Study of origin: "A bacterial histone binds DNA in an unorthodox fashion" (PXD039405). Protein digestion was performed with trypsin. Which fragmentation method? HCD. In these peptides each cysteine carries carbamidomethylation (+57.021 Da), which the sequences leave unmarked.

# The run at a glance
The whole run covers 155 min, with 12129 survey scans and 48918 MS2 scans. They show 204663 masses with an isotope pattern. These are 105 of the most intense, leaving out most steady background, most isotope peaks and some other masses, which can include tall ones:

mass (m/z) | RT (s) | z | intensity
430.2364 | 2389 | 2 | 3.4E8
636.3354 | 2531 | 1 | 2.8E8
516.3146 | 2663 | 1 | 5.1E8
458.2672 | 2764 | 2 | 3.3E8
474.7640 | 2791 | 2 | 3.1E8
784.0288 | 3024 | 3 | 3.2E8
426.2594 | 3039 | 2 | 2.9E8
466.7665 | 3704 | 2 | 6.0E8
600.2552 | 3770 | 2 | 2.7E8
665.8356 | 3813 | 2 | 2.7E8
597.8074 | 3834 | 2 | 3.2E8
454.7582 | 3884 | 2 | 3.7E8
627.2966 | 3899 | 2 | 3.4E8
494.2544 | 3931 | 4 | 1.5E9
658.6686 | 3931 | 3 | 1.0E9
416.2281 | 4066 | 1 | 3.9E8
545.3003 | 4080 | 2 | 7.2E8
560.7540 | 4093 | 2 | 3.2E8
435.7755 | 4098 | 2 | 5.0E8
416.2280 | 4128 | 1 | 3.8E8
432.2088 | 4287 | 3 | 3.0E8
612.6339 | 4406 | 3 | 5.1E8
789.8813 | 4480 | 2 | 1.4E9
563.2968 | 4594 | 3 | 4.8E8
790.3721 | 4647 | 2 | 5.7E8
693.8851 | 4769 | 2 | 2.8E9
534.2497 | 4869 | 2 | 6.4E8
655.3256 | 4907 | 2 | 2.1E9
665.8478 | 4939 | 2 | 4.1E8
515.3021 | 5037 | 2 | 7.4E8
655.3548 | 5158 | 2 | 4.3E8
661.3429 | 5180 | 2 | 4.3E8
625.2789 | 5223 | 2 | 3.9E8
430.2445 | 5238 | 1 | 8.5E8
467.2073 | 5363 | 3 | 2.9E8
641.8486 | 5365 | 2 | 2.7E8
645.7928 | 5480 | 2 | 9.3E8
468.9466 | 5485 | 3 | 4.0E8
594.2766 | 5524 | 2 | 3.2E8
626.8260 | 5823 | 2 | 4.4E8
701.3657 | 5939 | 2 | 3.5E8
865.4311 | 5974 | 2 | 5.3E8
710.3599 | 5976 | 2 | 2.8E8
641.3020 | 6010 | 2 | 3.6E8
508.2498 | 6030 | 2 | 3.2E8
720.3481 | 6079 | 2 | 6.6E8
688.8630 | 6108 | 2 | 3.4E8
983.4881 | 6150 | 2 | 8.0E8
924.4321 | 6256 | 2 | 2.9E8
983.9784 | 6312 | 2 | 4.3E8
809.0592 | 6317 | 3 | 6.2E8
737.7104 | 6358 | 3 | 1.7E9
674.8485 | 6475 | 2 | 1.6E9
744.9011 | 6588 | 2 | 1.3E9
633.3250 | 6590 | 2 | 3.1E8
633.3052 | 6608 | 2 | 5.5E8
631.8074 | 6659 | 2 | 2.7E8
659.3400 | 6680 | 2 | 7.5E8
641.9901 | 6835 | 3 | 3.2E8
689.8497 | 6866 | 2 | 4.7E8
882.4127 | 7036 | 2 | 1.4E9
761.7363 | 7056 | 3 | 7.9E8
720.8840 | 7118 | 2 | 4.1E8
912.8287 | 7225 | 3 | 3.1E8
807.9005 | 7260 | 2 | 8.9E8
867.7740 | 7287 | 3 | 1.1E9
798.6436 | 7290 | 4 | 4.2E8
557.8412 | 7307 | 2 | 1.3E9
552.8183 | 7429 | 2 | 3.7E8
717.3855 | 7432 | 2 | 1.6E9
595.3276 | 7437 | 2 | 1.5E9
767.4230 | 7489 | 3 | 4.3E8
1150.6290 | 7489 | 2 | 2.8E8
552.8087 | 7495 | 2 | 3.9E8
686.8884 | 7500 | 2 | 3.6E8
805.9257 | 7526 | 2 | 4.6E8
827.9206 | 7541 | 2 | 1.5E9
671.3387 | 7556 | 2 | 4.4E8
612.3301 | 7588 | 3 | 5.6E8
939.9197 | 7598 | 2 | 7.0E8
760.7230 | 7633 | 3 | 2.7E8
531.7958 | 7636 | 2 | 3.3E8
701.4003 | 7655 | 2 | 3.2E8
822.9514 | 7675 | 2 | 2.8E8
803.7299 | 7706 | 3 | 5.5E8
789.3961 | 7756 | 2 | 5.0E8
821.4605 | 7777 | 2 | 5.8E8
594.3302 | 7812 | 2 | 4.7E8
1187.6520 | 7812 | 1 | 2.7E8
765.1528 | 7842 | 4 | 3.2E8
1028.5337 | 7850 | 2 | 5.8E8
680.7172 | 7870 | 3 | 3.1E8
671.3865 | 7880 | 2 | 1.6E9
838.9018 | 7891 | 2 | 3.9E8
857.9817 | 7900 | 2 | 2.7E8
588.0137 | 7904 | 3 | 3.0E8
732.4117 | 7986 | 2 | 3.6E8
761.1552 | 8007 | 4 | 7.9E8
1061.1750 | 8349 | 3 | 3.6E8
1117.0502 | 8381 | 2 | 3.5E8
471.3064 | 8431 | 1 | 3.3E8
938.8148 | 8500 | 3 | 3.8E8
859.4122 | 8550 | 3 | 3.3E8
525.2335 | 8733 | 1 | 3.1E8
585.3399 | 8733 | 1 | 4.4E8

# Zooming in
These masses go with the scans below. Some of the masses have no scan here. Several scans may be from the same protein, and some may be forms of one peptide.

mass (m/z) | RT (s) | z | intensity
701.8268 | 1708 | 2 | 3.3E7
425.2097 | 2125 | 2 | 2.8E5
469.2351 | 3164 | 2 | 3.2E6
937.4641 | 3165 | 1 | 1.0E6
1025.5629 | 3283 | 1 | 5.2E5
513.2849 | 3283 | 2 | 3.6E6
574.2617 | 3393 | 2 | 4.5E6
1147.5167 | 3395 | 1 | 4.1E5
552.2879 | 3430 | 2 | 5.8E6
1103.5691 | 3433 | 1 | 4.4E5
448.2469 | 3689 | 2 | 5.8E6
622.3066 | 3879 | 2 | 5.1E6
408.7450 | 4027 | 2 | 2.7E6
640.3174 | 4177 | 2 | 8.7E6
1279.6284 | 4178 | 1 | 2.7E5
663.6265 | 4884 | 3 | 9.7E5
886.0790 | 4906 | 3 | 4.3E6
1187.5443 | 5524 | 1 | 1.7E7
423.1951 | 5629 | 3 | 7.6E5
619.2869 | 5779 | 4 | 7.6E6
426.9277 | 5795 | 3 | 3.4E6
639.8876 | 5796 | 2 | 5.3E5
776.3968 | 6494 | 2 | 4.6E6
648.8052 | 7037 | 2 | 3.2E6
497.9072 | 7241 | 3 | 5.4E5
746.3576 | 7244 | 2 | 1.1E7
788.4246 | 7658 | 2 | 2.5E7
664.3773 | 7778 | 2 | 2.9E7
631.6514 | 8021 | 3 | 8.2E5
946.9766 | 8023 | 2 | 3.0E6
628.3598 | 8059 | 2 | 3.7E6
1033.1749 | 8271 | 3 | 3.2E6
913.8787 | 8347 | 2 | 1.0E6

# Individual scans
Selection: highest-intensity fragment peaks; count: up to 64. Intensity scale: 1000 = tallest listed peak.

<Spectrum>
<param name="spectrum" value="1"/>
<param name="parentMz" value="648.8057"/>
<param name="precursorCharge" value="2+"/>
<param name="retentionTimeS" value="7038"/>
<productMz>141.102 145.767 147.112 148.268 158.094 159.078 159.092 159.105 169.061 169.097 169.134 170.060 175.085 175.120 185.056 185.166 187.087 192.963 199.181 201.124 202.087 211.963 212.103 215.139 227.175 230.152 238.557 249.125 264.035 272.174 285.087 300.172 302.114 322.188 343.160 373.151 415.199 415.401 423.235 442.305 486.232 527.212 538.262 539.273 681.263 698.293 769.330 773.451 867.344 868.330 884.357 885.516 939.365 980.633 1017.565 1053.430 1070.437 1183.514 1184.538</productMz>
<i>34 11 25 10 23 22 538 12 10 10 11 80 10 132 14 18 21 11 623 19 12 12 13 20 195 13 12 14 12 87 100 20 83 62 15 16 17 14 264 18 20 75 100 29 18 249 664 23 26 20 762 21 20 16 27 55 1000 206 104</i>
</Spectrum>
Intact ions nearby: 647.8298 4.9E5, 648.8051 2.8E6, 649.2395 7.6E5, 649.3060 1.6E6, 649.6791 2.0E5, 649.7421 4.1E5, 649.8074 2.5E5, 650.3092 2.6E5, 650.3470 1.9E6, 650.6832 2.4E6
Candidate sequences:
  ILWDACDTFR: 0.99
Protein: site-specific DNA-methyltransferase (adenine-specific) (hsdM, Q6MH61)
Fragment matches:
1070.437,y8
884.357,y7
769.330,y6
199.181,a2
159.092,imm. W
423.235,y3
698.293,y5
1183.514,y9
227.175,b2
175.120,y1
538.262,y4
272.174,int(LW-CO)
302.114,int(WD)
527.212,y8-NH3²⁺
322.188,y2
158.094,y1-NH3
300.172,int(LW)
486.232,int(LWDA)
681.263,y5-NH3
415.199,int(LWD)
373.151,int(WDA)
249.125,int(TF)

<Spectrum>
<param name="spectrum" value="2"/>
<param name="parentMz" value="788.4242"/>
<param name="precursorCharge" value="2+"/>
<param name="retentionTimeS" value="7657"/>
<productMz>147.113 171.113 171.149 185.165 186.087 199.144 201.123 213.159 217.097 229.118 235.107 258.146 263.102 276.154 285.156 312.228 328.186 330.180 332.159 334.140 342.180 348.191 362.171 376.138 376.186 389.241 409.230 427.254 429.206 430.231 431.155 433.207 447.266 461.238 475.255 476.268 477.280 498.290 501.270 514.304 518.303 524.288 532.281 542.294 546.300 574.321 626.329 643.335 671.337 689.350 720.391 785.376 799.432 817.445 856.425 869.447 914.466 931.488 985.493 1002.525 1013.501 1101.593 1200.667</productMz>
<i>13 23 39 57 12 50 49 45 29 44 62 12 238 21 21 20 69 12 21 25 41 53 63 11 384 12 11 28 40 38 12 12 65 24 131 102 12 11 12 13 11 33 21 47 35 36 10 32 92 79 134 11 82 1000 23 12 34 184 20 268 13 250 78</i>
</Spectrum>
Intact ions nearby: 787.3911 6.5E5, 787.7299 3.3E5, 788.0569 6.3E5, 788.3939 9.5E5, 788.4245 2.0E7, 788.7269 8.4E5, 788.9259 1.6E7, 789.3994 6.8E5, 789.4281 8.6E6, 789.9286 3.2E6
Candidate sequences:
  FDIVVANPPFSLEK: 0.99
Protein: site-specific DNA-methyltransferase (adenine-specific) (hsdM, Q6MH61)
Fragment matches:
817.445,y7
376.186,b3
1002.525,y9
1101.593,y10
263.102,b2
931.488,y8
720.391,y6
475.255,b4
476.268,y4
671.337,int(PPFSLE)
799.432,y7-H2O
1200.667,y11
328.186,int(DIV)
235.107,a2
185.165,int(IV-CO)
348.191,a3
199.144,int(VV)
201.123,int(SL)
542.294,y10-H2O²⁺
213.159,int(IV)
229.118,int(DI)
342.180,int(PPF)
171.149,int(VV-CO)
574.321,b5
914.466,y8-NH3
427.254,int(DIVV)
171.113,int(VA)
276.154,y2
285.156,int(VAN)
332.159,int(PFS)
985.493,y9-NH3
312.228,int(IVV)
147.113,y1
389.241,y3
258.146,y2-H2O
186.087,int(AN)
409.230,y7²⁺

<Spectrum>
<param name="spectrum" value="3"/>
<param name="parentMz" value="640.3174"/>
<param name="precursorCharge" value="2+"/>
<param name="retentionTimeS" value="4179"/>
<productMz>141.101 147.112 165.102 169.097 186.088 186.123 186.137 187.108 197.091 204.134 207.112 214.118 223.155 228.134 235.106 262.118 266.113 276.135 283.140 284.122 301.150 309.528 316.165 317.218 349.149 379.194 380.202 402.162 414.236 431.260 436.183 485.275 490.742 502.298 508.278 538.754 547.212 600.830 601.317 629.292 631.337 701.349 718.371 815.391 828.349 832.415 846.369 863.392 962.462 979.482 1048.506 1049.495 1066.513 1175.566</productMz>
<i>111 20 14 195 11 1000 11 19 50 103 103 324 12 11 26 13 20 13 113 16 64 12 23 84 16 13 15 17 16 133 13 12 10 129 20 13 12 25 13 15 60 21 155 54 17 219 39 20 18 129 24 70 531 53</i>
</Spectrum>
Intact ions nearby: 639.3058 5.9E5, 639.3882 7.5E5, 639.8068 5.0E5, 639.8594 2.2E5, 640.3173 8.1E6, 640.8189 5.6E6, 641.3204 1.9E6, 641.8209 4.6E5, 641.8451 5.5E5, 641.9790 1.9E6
Candidate sequences:
  NVSFNSEANLGK: 0.99
Protein: site-specific DNA-methyltransferase (adenine-specific) (hsdM, Q6MH61)
Fragment matches:
186.123,a2
1066.513,y10
214.118,b2
832.415,y8
718.371,y7
431.260,y4
502.298,y5
979.482,y9
283.140,b3-H2O
204.134,y2
207.112,int(SF-CO)
317.218,y3
1049.495,y10-NH3
301.150,b3
631.337,y6
815.391,y8-NH3
197.091,b2-NH3
235.106,int(SF)
1048.506,y10-H2O
701.349,y7-NH3
147.112,y1
187.108,y2-NH3
962.462,y9-NH3
402.162,int(NSEA)
414.236,y4-NH3
284.122,b3-NH3
349.149,int(SFN)
436.183,int(SFNS)
262.118,int(FN)
485.275,y5-NH3
186.088,int(AN)
228.134,int(NL)

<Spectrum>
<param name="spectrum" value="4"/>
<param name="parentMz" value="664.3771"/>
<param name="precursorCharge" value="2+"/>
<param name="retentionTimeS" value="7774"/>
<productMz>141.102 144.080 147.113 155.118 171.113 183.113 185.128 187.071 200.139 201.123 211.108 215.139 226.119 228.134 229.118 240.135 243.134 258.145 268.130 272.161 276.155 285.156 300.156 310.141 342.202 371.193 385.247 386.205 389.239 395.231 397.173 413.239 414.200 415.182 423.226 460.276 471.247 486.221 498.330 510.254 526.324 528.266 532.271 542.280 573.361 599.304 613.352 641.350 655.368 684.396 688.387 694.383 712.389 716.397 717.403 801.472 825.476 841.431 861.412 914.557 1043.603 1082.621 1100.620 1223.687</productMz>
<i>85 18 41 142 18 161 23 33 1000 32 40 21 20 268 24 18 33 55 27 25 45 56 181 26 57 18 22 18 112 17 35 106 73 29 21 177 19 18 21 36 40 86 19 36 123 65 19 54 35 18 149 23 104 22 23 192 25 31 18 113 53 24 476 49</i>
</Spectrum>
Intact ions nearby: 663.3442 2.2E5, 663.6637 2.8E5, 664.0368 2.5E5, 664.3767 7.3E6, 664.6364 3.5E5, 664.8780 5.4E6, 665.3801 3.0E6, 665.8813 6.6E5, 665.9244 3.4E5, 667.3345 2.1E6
Candidate sequences:
  NIGEIIDIALEK: 0.99
Protein: site-specific DNA-methyltransferase (adenine-specific) (hsdM, Q6MH61)
Fragment matches:
200.139,a2
1100.620,y10
228.134,b2
801.472,y7
300.156,int(IGE)
460.276,y4
688.387,y6
573.361,y5
914.557,y8
389.239,y3
413.239,int(IGEI)
414.200,b4
342.202,int(IID)
285.156,b3
258.145,y2-H2O
1043.603,y9
276.155,y2
147.113,y1
211.108,b2-NH3
510.254,b5-NH3
655.368,prec-H2O²⁺
397.173,b4-NH3
187.071,int(GE)
243.134,int(EI)
201.123,int(ID-CO)
268.130,b3-NH3
229.118,int(ID)
185.128,int(IA)
215.139,int(EI-CO)
471.247,int(EIID)
386.205,a4
171.113,int(IG)

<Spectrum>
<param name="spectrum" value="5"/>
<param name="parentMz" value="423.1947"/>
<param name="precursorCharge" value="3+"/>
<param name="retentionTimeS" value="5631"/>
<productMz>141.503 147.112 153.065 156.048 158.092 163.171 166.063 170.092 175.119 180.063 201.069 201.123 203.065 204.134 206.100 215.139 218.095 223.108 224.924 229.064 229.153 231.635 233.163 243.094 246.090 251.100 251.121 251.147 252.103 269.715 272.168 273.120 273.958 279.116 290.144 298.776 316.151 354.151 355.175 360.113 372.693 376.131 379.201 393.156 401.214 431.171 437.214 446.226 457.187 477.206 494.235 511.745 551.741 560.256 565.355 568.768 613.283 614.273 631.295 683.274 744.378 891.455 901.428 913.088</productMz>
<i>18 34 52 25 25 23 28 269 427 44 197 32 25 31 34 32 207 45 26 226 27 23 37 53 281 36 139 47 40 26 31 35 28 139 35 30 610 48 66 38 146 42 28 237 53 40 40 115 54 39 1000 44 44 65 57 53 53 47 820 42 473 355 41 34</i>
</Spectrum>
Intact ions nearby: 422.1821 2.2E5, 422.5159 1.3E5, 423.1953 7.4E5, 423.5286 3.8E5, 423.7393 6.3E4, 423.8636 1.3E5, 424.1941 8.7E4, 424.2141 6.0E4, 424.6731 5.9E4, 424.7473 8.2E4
Candidate sequences:
  MNMFLHGFDR: 0.99
Protein: site-specific DNA-methyltransferase (adenine-specific) (hsdM, Q6MH61)
Fragment matches:
494.235,y4
631.295,y5
316.151,y5²⁺
744.378,y6
175.119,y1
246.090,b2
393.156,int(NMF)
229.064,b2-NH3
218.095,a2
372.693,y6²⁺
251.121,int(MF-CO)
279.116,int(MF)
446.226,y7²⁺
560.256,y9-NH3²⁺
613.283,y5-H2O
568.768,y9²⁺
614.273,y5-NH3
511.745,y8²⁺
437.214,y3
477.206,y4-NH3
290.144,y2
273.120,y2-NH3
158.092,y1-NH3

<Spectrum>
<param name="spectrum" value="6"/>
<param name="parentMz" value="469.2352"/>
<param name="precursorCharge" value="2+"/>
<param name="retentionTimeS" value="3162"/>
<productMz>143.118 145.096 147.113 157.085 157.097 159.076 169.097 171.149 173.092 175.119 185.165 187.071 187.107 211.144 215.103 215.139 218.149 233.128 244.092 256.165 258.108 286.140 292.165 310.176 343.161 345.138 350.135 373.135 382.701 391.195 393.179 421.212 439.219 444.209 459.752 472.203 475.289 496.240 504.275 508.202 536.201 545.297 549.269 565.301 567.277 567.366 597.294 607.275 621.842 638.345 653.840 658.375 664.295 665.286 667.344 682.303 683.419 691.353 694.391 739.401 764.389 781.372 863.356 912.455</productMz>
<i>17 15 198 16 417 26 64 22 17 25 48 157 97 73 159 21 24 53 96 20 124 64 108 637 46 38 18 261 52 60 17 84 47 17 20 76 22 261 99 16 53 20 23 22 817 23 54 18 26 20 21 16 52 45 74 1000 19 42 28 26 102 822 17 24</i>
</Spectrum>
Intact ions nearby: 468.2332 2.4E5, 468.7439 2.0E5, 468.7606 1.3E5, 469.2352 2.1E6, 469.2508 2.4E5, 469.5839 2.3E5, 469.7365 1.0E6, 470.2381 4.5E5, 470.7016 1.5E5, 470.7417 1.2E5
Candidate sequences:
  GVVDAGEYK: 0.99
Protein: site-specific DNA-methyltransferase (adenine-specific) (hsdM, Q6MH61)
Fragment matches:
682.303,y6
781.372,y7
567.277,y5
310.176,y2
157.097,b2
373.135,int(DAGE)
496.240,y4
147.113,y1
215.103,int(VD)
187.071,int(DA)
258.108,int(AGE)
292.165,y2-H2O
187.107,int(VD-CO)
244.092,int(DAG)
421.212,y3-H2O
286.140,int(VDA)
664.295,y6-H2O
439.219,y3
343.161,int(VDAG)
159.076,int(DA-CO)
549.269,y5-H2O
256.165,b3
350.135,int(GEY)

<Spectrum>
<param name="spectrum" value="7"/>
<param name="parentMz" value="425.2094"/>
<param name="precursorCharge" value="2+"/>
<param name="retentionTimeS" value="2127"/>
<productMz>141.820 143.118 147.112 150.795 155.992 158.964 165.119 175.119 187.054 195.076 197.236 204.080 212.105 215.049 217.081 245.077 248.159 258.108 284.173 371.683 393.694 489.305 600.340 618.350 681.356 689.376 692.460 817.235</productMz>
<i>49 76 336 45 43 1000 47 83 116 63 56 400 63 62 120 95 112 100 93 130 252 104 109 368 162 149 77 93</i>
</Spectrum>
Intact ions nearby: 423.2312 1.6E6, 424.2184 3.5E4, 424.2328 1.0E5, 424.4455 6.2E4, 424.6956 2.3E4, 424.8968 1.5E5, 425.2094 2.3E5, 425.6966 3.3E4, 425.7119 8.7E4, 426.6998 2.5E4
Candidate sequences:
  CAEQLTK: 0.99
Protein: site-specific DNA-methyltransferase (adenine-specific) (hsdM, Q6MH61)
Fragment matches:
204.080,a2
618.350,y5
147.112,y1
689.376,y6
248.159,y2
600.340,y5-H2O
489.305,y4

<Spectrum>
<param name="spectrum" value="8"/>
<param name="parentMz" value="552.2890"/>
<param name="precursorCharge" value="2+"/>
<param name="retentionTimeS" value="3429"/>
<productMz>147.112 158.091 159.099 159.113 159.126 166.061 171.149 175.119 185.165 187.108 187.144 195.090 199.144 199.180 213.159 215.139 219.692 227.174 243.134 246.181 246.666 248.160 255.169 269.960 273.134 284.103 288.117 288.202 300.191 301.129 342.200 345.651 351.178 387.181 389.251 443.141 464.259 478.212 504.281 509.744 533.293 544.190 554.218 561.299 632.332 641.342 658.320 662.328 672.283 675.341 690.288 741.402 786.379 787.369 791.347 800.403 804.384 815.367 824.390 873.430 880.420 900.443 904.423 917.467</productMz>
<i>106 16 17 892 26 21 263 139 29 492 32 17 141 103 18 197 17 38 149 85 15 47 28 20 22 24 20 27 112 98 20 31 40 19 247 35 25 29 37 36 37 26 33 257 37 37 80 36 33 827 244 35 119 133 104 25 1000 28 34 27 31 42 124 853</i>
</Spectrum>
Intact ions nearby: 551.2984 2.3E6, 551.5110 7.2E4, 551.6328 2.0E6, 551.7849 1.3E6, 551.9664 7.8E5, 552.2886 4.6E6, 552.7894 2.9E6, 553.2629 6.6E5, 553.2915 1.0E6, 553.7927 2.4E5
Candidate sequences:
  SVIENGDTIR: 0.99
Protein: site-specific DNA-methyltransferase (adenine-specific) (hsdM, Q6MH61)
Fragment matches:
804.384,y7
159.113,a2
917.467,y8
675.341,y6
187.108,b2
561.299,y5
389.251,y3
215.139,int(TI)
243.134,int(IE)
175.119,y1
786.379,y7-H2O
300.191,b3
658.320,y6-NH3
900.443,y8-NH3
504.281,y4
187.144,int(TI-CO)
185.165,int(VI-CO)
288.202,y2
342.200,int(VIE)
213.159,int(VI)
158.091,y1-NH3

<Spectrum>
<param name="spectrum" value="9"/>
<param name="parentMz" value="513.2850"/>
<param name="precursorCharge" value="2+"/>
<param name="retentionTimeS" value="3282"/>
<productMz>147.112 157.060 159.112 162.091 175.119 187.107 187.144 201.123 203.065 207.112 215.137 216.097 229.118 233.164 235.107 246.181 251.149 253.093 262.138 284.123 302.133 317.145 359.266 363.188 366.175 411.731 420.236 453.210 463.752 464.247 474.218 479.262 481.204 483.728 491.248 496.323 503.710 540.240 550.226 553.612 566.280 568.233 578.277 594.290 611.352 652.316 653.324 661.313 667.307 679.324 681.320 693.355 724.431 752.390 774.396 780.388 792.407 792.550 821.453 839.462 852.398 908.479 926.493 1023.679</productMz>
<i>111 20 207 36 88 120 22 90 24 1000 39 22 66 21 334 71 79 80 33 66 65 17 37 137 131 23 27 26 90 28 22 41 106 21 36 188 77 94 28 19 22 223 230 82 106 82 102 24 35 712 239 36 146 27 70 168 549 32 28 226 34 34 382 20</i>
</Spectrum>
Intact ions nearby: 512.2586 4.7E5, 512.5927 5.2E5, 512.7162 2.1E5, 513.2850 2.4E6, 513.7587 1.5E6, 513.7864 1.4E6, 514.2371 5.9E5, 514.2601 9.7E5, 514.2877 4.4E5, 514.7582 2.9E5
Candidate sequences:
  VSDIDHIVK: 0.99
Protein: site-specific DNA-methyltransferase (adenine-specific) (hsdM, Q6MH61)
Fragment matches:
926.493,y8
839.462,y7
159.112,a2
496.323,y4
780.388,b7
724.431,y6
366.175,int(IDH)
187.107,b2
147.112,y1
611.352,y5
481.204,int(DIDH)
463.752,y8²⁺
246.181,y2
284.123,b3-H2O
302.133,b3
479.262,int(IDHI)
359.266,y3
667.307,b6
908.479,y8-H2O
821.453,y7-H2O
752.390,a7
420.236,y7²⁺

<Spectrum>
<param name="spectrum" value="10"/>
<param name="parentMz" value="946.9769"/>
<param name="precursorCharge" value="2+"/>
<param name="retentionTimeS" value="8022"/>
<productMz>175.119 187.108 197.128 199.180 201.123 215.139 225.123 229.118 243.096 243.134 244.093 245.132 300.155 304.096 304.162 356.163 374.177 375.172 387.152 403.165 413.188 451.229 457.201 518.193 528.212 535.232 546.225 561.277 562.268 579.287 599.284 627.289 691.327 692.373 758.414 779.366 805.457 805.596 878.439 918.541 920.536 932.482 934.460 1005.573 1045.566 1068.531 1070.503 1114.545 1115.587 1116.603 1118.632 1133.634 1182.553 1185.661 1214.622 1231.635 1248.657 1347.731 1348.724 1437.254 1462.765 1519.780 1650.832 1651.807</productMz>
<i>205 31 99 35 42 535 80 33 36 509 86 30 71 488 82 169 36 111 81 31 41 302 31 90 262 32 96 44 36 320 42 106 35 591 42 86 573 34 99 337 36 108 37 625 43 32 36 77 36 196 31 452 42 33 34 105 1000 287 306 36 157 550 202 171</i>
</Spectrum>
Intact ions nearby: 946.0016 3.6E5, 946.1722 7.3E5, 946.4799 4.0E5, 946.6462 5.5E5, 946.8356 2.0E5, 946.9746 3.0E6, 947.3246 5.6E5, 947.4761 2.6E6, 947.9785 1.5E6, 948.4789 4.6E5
Candidate sequences:
  ELMGDVDQSIILQFER: 0.99
Protein: site-specific DNA-methyltransferase (adenine-specific) (hsdM, Q6MH61)
Fragment matches:
1248.657,y10
1005.573,y8
692.373,y5
805.457,y6
1519.780,y13
215.139,a2
243.134,b2
304.096,int(MGD)
1133.634,y9
918.541,y7
579.287,y4
1348.724,y11 isotope
451.229,y3
1347.731,y11
528.212,b5-H2O
175.119,y1
1650.832,y14
1116.603,y9-NH3
356.163,b3-H2O
1462.765,y12
627.289,b6-H2O
1231.635,y10-NH3
546.225,b5
244.093,int(DQ)
304.162,y2
387.152,int(GDVD)
225.123,b2-H2O
561.277,y4-H2O
201.123,int(SI)
413.188,b4-H2O
374.177,b3
562.268,y4-NH3
403.165,int(MGDV)
245.132,int(LM)

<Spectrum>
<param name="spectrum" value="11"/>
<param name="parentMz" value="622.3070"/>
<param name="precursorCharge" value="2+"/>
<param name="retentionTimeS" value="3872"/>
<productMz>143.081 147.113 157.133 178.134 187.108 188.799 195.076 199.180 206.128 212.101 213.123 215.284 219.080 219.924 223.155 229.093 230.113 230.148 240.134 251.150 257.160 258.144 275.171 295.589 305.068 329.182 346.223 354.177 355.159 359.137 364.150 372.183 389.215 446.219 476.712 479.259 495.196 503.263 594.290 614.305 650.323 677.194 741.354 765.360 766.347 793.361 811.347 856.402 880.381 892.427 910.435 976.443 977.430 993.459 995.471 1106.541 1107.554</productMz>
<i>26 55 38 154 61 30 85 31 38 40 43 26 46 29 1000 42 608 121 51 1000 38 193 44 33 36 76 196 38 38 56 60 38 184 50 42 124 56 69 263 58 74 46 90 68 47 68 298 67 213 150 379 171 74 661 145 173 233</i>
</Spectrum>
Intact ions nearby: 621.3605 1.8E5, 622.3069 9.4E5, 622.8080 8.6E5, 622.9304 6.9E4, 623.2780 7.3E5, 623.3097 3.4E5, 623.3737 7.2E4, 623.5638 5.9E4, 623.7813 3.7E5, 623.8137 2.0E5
Candidate sequences:
  HLLDDFNNQK: 0.99
Protein: site-specific DNA-methyltransferase (adenine-specific) (hsdM, Q6MH61)
Fragment matches:
251.150,b2
223.155,a2
993.459,y8
594.290,b5
1107.554,y9 isotope
880.381,y7
346.223,b3-H2O
258.144,y2-NH3
389.215,y3
1106.541,y9
976.443,y8-NH3
479.259,b4
741.354,b6
650.323,y5
503.263,y4
765.360,y6
147.113,y1
275.171,y2
476.712,b8-NH3²⁺
229.093,int(NN)
257.160,y2-H2O
372.183,y3-NH3

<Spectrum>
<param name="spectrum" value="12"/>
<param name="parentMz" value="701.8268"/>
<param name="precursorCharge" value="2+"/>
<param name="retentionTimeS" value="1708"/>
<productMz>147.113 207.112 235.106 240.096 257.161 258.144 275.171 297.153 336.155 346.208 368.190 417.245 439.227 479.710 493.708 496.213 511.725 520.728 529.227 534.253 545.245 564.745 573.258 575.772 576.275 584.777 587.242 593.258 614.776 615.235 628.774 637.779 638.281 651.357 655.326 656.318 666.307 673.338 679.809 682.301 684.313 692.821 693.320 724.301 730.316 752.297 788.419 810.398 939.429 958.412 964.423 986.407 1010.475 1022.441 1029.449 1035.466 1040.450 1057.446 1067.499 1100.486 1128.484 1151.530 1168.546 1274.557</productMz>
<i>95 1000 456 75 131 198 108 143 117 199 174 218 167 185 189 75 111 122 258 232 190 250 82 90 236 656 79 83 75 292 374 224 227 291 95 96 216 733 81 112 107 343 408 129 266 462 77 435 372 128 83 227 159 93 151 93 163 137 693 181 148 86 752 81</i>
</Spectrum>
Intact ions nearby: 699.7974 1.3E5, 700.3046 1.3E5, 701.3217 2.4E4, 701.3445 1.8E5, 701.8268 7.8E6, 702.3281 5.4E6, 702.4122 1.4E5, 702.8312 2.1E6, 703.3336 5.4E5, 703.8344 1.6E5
Candidate sequences: no reliable match

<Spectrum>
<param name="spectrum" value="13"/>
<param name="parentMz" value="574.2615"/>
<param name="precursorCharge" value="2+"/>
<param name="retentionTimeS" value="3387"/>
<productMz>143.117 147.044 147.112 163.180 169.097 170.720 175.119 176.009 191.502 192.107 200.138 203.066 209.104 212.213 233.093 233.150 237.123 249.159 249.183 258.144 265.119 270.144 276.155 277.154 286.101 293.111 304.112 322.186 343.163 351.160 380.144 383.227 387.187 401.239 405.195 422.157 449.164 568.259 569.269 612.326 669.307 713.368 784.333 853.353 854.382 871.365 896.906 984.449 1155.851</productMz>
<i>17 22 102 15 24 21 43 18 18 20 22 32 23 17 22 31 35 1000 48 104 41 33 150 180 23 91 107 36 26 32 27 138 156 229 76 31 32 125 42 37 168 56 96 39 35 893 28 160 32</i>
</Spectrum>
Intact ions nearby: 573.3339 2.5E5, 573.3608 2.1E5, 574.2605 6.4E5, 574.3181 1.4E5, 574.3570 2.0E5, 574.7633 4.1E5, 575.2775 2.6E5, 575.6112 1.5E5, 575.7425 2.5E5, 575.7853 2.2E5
Candidate sequences:
  YLSDTYEEK: 0.99
Protein: site-specific DNA-methyltransferase (adenine-specific) (hsdM, Q6MH61)
Fragment matches:
249.159,a2
871.365,y7
277.154,b2
669.307,y5
984.449,y8
387.187,y3-H2O
276.155,y2
568.259,y4
304.112,int(SDT)
258.144,y2-H2O
147.112,y1
784.333,y6
293.111,int(YE)
405.195,y3
265.119,int(TY)
853.353,y7-H2O
237.123,int(TY-CO)
203.066,int(SD)
422.157,int(YEE)
380.144,int(DTY)
286.101,int(SDT-H2O)

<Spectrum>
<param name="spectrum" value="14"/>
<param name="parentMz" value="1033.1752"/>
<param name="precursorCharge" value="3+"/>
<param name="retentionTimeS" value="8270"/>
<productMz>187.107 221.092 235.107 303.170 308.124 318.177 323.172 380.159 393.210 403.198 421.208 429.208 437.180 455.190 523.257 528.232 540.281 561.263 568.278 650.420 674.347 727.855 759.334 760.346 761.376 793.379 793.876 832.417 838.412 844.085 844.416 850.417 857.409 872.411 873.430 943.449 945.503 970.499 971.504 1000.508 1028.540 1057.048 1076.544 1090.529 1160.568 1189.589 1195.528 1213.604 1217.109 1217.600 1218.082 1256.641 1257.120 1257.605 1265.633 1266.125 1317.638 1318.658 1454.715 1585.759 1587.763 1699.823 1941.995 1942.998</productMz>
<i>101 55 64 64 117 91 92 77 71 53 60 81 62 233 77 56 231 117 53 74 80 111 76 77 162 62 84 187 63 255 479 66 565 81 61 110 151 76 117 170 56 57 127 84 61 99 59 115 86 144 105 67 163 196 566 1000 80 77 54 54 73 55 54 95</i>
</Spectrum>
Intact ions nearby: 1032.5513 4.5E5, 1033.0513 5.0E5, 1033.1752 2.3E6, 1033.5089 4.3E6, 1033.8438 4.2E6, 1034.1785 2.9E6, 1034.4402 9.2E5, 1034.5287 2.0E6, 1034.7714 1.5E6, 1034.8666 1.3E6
Candidate sequences:
  FSYGIPPQSYGELAFVQHMIASLNENGK: 0.90
Protein: site-specific DNA-methyltransferase (adenine-specific) (hsdM, Q6MH61)
Fragment matches:
1266.125,y23²⁺ isotope
1265.633,y23²⁺
455.190,b4
540.281,a5
832.417,y8
1257.120,y23-NH3²⁺
761.376,y7
945.503,y9
1076.544,y10
308.124,int(SYG)
561.263,y5
1213.604,y11
187.107,y2-NH3
323.172,int(PPQ)
318.177,y3
1217.109,y22²⁺
429.208,y4-H2O
1317.638,b24-NH3²⁺
674.347,y6
380.159,b3-H2O
970.499,y18-H2O²⁺
235.107,b2
437.180,b4-H2O
1160.568,b21-NH3²⁺
873.430,b8-NH3
421.208,int(SYGI)
568.278,b5
403.198,int(MIAS)

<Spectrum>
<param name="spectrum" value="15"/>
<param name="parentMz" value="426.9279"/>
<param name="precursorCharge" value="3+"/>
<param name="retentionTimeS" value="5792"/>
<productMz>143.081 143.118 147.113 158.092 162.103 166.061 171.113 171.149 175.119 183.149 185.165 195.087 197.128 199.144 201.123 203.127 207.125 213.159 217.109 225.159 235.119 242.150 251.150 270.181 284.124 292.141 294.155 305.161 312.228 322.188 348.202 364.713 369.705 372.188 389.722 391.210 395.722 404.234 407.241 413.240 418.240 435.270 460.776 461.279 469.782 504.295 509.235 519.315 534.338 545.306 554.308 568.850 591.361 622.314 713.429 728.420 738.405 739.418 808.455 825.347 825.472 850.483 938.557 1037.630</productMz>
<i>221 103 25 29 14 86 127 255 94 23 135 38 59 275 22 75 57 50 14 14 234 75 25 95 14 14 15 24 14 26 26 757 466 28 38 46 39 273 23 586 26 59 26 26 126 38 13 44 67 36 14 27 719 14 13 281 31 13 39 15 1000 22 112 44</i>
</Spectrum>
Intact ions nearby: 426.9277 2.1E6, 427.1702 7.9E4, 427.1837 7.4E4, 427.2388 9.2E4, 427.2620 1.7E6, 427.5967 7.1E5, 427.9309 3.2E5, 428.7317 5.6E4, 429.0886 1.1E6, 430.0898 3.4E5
Candidate sequences:
  AAVVLPHGVLFR: 0.99
Protein: site-specific DNA-methyltransferase (adenine-specific) (hsdM, Q6MH61)
Fragment matches:
825.472,y7
364.713,y6²⁺
591.361,y5
413.240,y7²⁺
728.420,y6
199.144,int(VV)
171.149,int(VV-CO)
235.119,int(PH)
143.081,b2
185.165,int(VL-CO)
171.113,int(AV)
469.782,y8²⁺
938.557,y8
143.118,int(AV-CO)
270.181,int(AVV)
175.119,y1
242.150,b3
534.338,y4
435.270,y3
207.125,int(PH-CO)
213.159,int(VL)
391.210,int(PHGV)
1037.630,y9
519.315,y9²⁺
195.087,int(HG)
504.295,int(PHGVL)
158.092,y1-NH3
568.850,y10²⁺
322.188,y2
348.202,int(LPH)
305.161,y2-NH3
407.241,int(HGVL)
294.155,int(HGV)
292.141,int(PHG)
312.228,int(VVL)

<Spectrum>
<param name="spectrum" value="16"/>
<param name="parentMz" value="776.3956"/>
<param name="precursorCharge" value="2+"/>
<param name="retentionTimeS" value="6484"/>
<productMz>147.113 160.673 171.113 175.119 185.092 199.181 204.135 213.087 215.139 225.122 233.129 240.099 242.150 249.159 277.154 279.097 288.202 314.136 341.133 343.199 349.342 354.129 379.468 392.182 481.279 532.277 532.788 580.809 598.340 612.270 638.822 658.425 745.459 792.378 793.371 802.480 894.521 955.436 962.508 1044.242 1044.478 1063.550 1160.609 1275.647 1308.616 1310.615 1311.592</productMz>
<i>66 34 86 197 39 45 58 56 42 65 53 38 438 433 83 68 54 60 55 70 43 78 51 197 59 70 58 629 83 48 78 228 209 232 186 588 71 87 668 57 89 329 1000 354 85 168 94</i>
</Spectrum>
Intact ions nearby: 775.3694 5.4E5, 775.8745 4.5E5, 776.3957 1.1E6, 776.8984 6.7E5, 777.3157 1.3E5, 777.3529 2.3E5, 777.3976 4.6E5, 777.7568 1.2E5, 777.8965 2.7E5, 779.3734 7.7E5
Candidate sequences:
  IYDPTCGSGSLLIR: 0.99
Protein: site-specific DNA-methyltransferase (adenine-specific) (hsdM, Q6MH61)
Fragment matches:
1160.609,y11
962.508,y9
580.809,y11²⁺
802.480,y8
249.159,a2
1275.647,y12
1063.550,y10
658.425,y6
745.459,y7
392.182,b3
175.119,y1
277.154,b2
532.277,y10²⁺
279.097,int(YD)
314.136,int(DPT)
213.087,int(DP)
288.202,y2
185.092,int(DP-CO)

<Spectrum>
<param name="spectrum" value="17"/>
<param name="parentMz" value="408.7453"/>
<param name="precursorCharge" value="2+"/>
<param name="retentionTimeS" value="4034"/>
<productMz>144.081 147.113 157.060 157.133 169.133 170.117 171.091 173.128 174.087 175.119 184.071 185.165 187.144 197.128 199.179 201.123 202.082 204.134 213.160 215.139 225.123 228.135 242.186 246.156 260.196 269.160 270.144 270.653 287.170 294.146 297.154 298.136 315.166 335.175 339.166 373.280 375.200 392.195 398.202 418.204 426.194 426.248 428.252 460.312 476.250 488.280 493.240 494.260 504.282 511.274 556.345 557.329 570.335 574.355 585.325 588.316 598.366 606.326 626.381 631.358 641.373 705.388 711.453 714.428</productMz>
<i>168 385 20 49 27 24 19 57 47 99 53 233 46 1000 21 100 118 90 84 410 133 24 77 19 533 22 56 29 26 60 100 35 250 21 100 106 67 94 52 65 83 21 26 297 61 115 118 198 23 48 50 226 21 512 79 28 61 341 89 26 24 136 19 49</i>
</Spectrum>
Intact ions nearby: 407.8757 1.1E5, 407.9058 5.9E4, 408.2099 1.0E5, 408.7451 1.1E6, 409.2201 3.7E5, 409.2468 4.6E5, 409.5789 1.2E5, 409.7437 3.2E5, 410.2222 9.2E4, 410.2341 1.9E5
Candidate sequences:
  EINSILK: 0.95
Protein: site-specific DNA-methyltransferase (adenine-specific) (hsdM, Q6MH61)
Fragment matches:
260.196,y2
574.355,y5
215.139,a2
147.113,y1
460.312,y4
315.166,int(INS)
557.329,y5-NH3
225.123,b2-H2O
373.280,y3
297.154,int(INS-H2O)
339.166,b3-H2O
426.194,b4-H2O
242.186,y2-H2O
556.345,y5-H2O
428.252,int(INSI)

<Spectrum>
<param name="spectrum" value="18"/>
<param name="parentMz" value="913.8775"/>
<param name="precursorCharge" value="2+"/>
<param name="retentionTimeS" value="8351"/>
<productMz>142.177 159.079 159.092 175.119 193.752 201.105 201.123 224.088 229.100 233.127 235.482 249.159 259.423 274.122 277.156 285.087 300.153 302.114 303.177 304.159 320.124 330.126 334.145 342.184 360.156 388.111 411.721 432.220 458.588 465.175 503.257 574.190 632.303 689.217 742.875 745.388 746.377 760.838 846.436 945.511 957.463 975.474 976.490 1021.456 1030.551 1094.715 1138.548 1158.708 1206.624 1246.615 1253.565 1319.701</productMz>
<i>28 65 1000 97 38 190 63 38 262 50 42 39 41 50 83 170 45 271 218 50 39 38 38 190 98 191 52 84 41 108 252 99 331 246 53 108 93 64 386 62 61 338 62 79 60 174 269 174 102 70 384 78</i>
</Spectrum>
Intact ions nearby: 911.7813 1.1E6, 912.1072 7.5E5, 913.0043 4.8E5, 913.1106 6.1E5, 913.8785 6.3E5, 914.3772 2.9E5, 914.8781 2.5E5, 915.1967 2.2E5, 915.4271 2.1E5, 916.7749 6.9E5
Candidate sequences: not identified

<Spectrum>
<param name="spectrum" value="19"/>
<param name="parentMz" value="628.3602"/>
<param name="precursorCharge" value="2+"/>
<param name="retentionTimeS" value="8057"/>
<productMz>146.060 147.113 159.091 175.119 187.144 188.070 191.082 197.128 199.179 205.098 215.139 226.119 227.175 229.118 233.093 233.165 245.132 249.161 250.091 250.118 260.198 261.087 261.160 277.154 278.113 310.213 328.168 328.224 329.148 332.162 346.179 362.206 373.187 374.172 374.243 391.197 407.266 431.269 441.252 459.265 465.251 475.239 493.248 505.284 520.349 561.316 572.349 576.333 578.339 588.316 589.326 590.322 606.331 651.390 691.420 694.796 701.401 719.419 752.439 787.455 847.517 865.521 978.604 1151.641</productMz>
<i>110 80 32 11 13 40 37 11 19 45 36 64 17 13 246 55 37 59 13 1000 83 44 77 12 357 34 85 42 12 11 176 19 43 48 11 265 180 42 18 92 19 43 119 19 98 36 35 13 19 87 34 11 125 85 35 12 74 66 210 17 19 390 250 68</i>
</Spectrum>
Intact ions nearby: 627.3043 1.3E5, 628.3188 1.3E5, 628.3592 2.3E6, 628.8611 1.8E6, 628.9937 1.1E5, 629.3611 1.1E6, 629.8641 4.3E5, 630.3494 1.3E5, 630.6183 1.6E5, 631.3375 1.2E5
Candidate sequences:
  NYILTMLFIK: 0.99
Protein: site-specific DNA-methyltransferase (adenine-specific) (hsdM, Q6MH61)
Fragment matches:
250.118,a2
865.521,y7
278.113,b2
391.197,b3
978.604,y8
752.439,y6
407.266,y3
346.179,int(LTM)
493.248,int(TMLF)
520.349,y4
459.265,int(ILTM)
328.168,int(LTM-H2O)
651.390,y5
260.198,y2
147.113,y1
261.160,int(LF)
249.161,int(YI-CO)
233.165,int(LF-CO)
374.172,b3-NH3
261.087,b2-NH3
373.187,b3-H2O
328.224,int(ILT)
245.132,int(ML)
215.139,int(LT)
310.213,int(ILT-H2O)
199.179,int(IL-CO)
847.517,y7-H2O
505.284,int(MLFI)
227.175,int(IL)
187.144,int(LT-CO)
277.154,int(YI)
374.243,int(LFI)
197.128,int(LT-H2O)

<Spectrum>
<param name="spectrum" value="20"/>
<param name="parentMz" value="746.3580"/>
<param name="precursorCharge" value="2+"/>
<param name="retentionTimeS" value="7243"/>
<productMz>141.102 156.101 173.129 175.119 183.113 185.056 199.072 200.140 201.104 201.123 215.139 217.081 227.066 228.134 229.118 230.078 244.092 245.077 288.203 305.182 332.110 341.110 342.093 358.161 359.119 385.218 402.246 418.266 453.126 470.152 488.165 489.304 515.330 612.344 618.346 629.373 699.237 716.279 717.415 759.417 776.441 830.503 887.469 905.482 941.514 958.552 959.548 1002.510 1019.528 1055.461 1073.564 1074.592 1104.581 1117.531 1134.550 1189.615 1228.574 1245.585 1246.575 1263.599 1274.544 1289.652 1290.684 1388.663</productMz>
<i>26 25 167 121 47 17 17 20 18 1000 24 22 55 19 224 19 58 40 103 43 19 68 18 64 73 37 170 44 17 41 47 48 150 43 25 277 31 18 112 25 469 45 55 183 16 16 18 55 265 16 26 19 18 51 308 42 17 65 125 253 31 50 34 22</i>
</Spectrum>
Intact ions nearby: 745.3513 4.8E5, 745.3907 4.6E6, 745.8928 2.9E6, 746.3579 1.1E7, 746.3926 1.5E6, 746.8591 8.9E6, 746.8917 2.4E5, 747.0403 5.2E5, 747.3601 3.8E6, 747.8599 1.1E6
Candidate sequences:
  DIEDNEFNLNIR: 0.99
Protein: site-specific DNA-methyltransferase (adenine-specific) (hsdM, Q6MH61)
Fragment matches:
201.123,a2
776.441,y6
1134.550,y9
629.373,y5
1019.528,y8
1263.599,y10
229.118,b2
905.482,y7
402.246,y3
515.330,y4
1246.575,y10-NH3
175.119,y1
288.203,y2
359.119,int(EDN)
341.110,int(EDN-H2O)
1245.585,y10-H2O
358.161,b3
244.092,int(NE)
887.469,y7-H2O
227.066,int(ED-H2O)
1117.531,y9-NH3
488.165,int(EDNE)
612.344,y5-NH3
245.077,int(ED)
385.218,y3-NH3
759.417,y6-NH3
217.081,int(ED-CO)
200.140,int(NL-CO)
228.134,int(NL)
230.078,int(DN)
716.279,b6

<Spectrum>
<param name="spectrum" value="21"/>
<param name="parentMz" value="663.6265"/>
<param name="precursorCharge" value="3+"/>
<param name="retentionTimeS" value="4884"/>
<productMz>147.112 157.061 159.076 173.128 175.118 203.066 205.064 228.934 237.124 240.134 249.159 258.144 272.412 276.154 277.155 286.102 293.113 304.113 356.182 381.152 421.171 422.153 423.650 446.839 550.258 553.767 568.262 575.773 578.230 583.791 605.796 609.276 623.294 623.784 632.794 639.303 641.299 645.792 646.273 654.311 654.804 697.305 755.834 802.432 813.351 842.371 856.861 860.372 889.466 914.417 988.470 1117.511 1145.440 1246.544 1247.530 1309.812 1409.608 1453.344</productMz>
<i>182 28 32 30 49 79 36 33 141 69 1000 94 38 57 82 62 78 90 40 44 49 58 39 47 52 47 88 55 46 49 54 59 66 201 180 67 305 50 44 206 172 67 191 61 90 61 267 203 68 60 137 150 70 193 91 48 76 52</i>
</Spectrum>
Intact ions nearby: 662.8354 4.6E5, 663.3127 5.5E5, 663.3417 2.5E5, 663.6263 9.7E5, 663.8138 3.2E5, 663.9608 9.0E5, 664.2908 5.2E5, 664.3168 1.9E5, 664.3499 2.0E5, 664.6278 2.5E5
Compared with scan 13, the neutral mass is about 841.35 Da heavier. Shared peaks include scan 13's b2, y1 and y2. Shifted by that mass: scan 13's y3 to 1246.544 (y9 here), y4 to 1409.608 (y10 here).
Candidate sequences:
  YLSDTYEEKYEEYEK: 0.99
Protein: site-specific DNA-methyltransferase (adenine-specific) (hsdM, Q6MH61)
Fragment matches:
249.159,a2
856.861,y13²⁺
860.372,y6
623.784,y9²⁺
1246.544,y9
755.834,y11²⁺
147.112,y1
1117.511,y8
988.470,y7
258.144,y2-H2O
304.113,int(SDT)
813.351,y12²⁺
568.262,y4
277.155,b2
203.066,int(SD)
293.113,int(YE)
1409.608,y10
697.305,y5
286.102,int(SDT-H2O)
842.371,y6-H2O
609.276,y14³⁺
276.154,y2
550.258,y4-H2O

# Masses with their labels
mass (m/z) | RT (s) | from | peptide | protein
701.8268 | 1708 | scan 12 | unknown | -
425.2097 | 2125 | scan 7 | CAEQLTK | hsdM
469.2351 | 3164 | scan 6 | GVVDAGEYK | hsdM
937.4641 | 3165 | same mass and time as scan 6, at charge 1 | GVVDAGEYK | hsdM
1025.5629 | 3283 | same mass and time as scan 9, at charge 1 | VSDIDHIVK | hsdM
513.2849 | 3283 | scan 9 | VSDIDHIVK | hsdM
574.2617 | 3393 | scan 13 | YLSDTYEEK | hsdM
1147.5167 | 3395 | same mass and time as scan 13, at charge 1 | YLSDTYEEK | hsdM
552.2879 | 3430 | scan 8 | SVIENGDTIR | hsdM
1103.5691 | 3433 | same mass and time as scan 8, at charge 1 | SVIENGDTIR | hsdM
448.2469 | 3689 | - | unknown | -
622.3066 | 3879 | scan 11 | HLLDDFNNQK | hsdM
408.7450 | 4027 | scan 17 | EINSILK | hsdM
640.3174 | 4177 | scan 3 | NVSFNSEANLGK | hsdM
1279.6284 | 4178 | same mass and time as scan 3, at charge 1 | NVSFNSEANLGK | hsdM
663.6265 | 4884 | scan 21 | YLSDTYEEKYEEYEK | hsdM
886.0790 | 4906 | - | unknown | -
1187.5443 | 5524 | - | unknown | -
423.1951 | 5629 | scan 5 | MNMFLHGFDR | hsdM
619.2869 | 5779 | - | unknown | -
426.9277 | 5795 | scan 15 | AAVVLPHGVLFR | hsdM
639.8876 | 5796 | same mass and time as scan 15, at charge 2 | AAVVLPHGVLFR | hsdM
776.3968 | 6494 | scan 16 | IYDPTCGSGSLLIR | hsdM
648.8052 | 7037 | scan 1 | ILWDACDTFR | hsdM
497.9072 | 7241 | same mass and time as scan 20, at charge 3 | DIEDNEFNLNIR | hsdM
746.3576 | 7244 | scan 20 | DIEDNEFNLNIR | hsdM
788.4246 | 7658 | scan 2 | FDIVVANPPFSLEK | hsdM
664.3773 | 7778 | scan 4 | NIGEIIDIALEK | hsdM
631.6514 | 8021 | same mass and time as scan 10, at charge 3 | ELMGDVDQSIILQFER | hsdM
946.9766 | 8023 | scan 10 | ELMGDVDQSIILQFER | hsdM
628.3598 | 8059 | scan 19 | NYILTMLFIK | hsdM
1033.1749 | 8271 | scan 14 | FSYGIPPQSYGELAFVQHMIASLNENGK | hsdM
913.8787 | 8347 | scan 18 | unknown | -

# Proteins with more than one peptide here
- Scans 1, 2, 3, 4, 5, 6, 7, 8, 9, 10, 11, 13, 14, 15, 16, 17, 19, 20 and 21: 19 peptides of site-specific DNA-methyltransferase (adenine-specific) (hsdM, Q6MH61). These scans cover residues 12-55, 92-103, 118-129, 139-148, 206-226, 249-268, 281-294, 308-347, 425-433, 459-470, 537-552 and 574-580 of its 585 residues.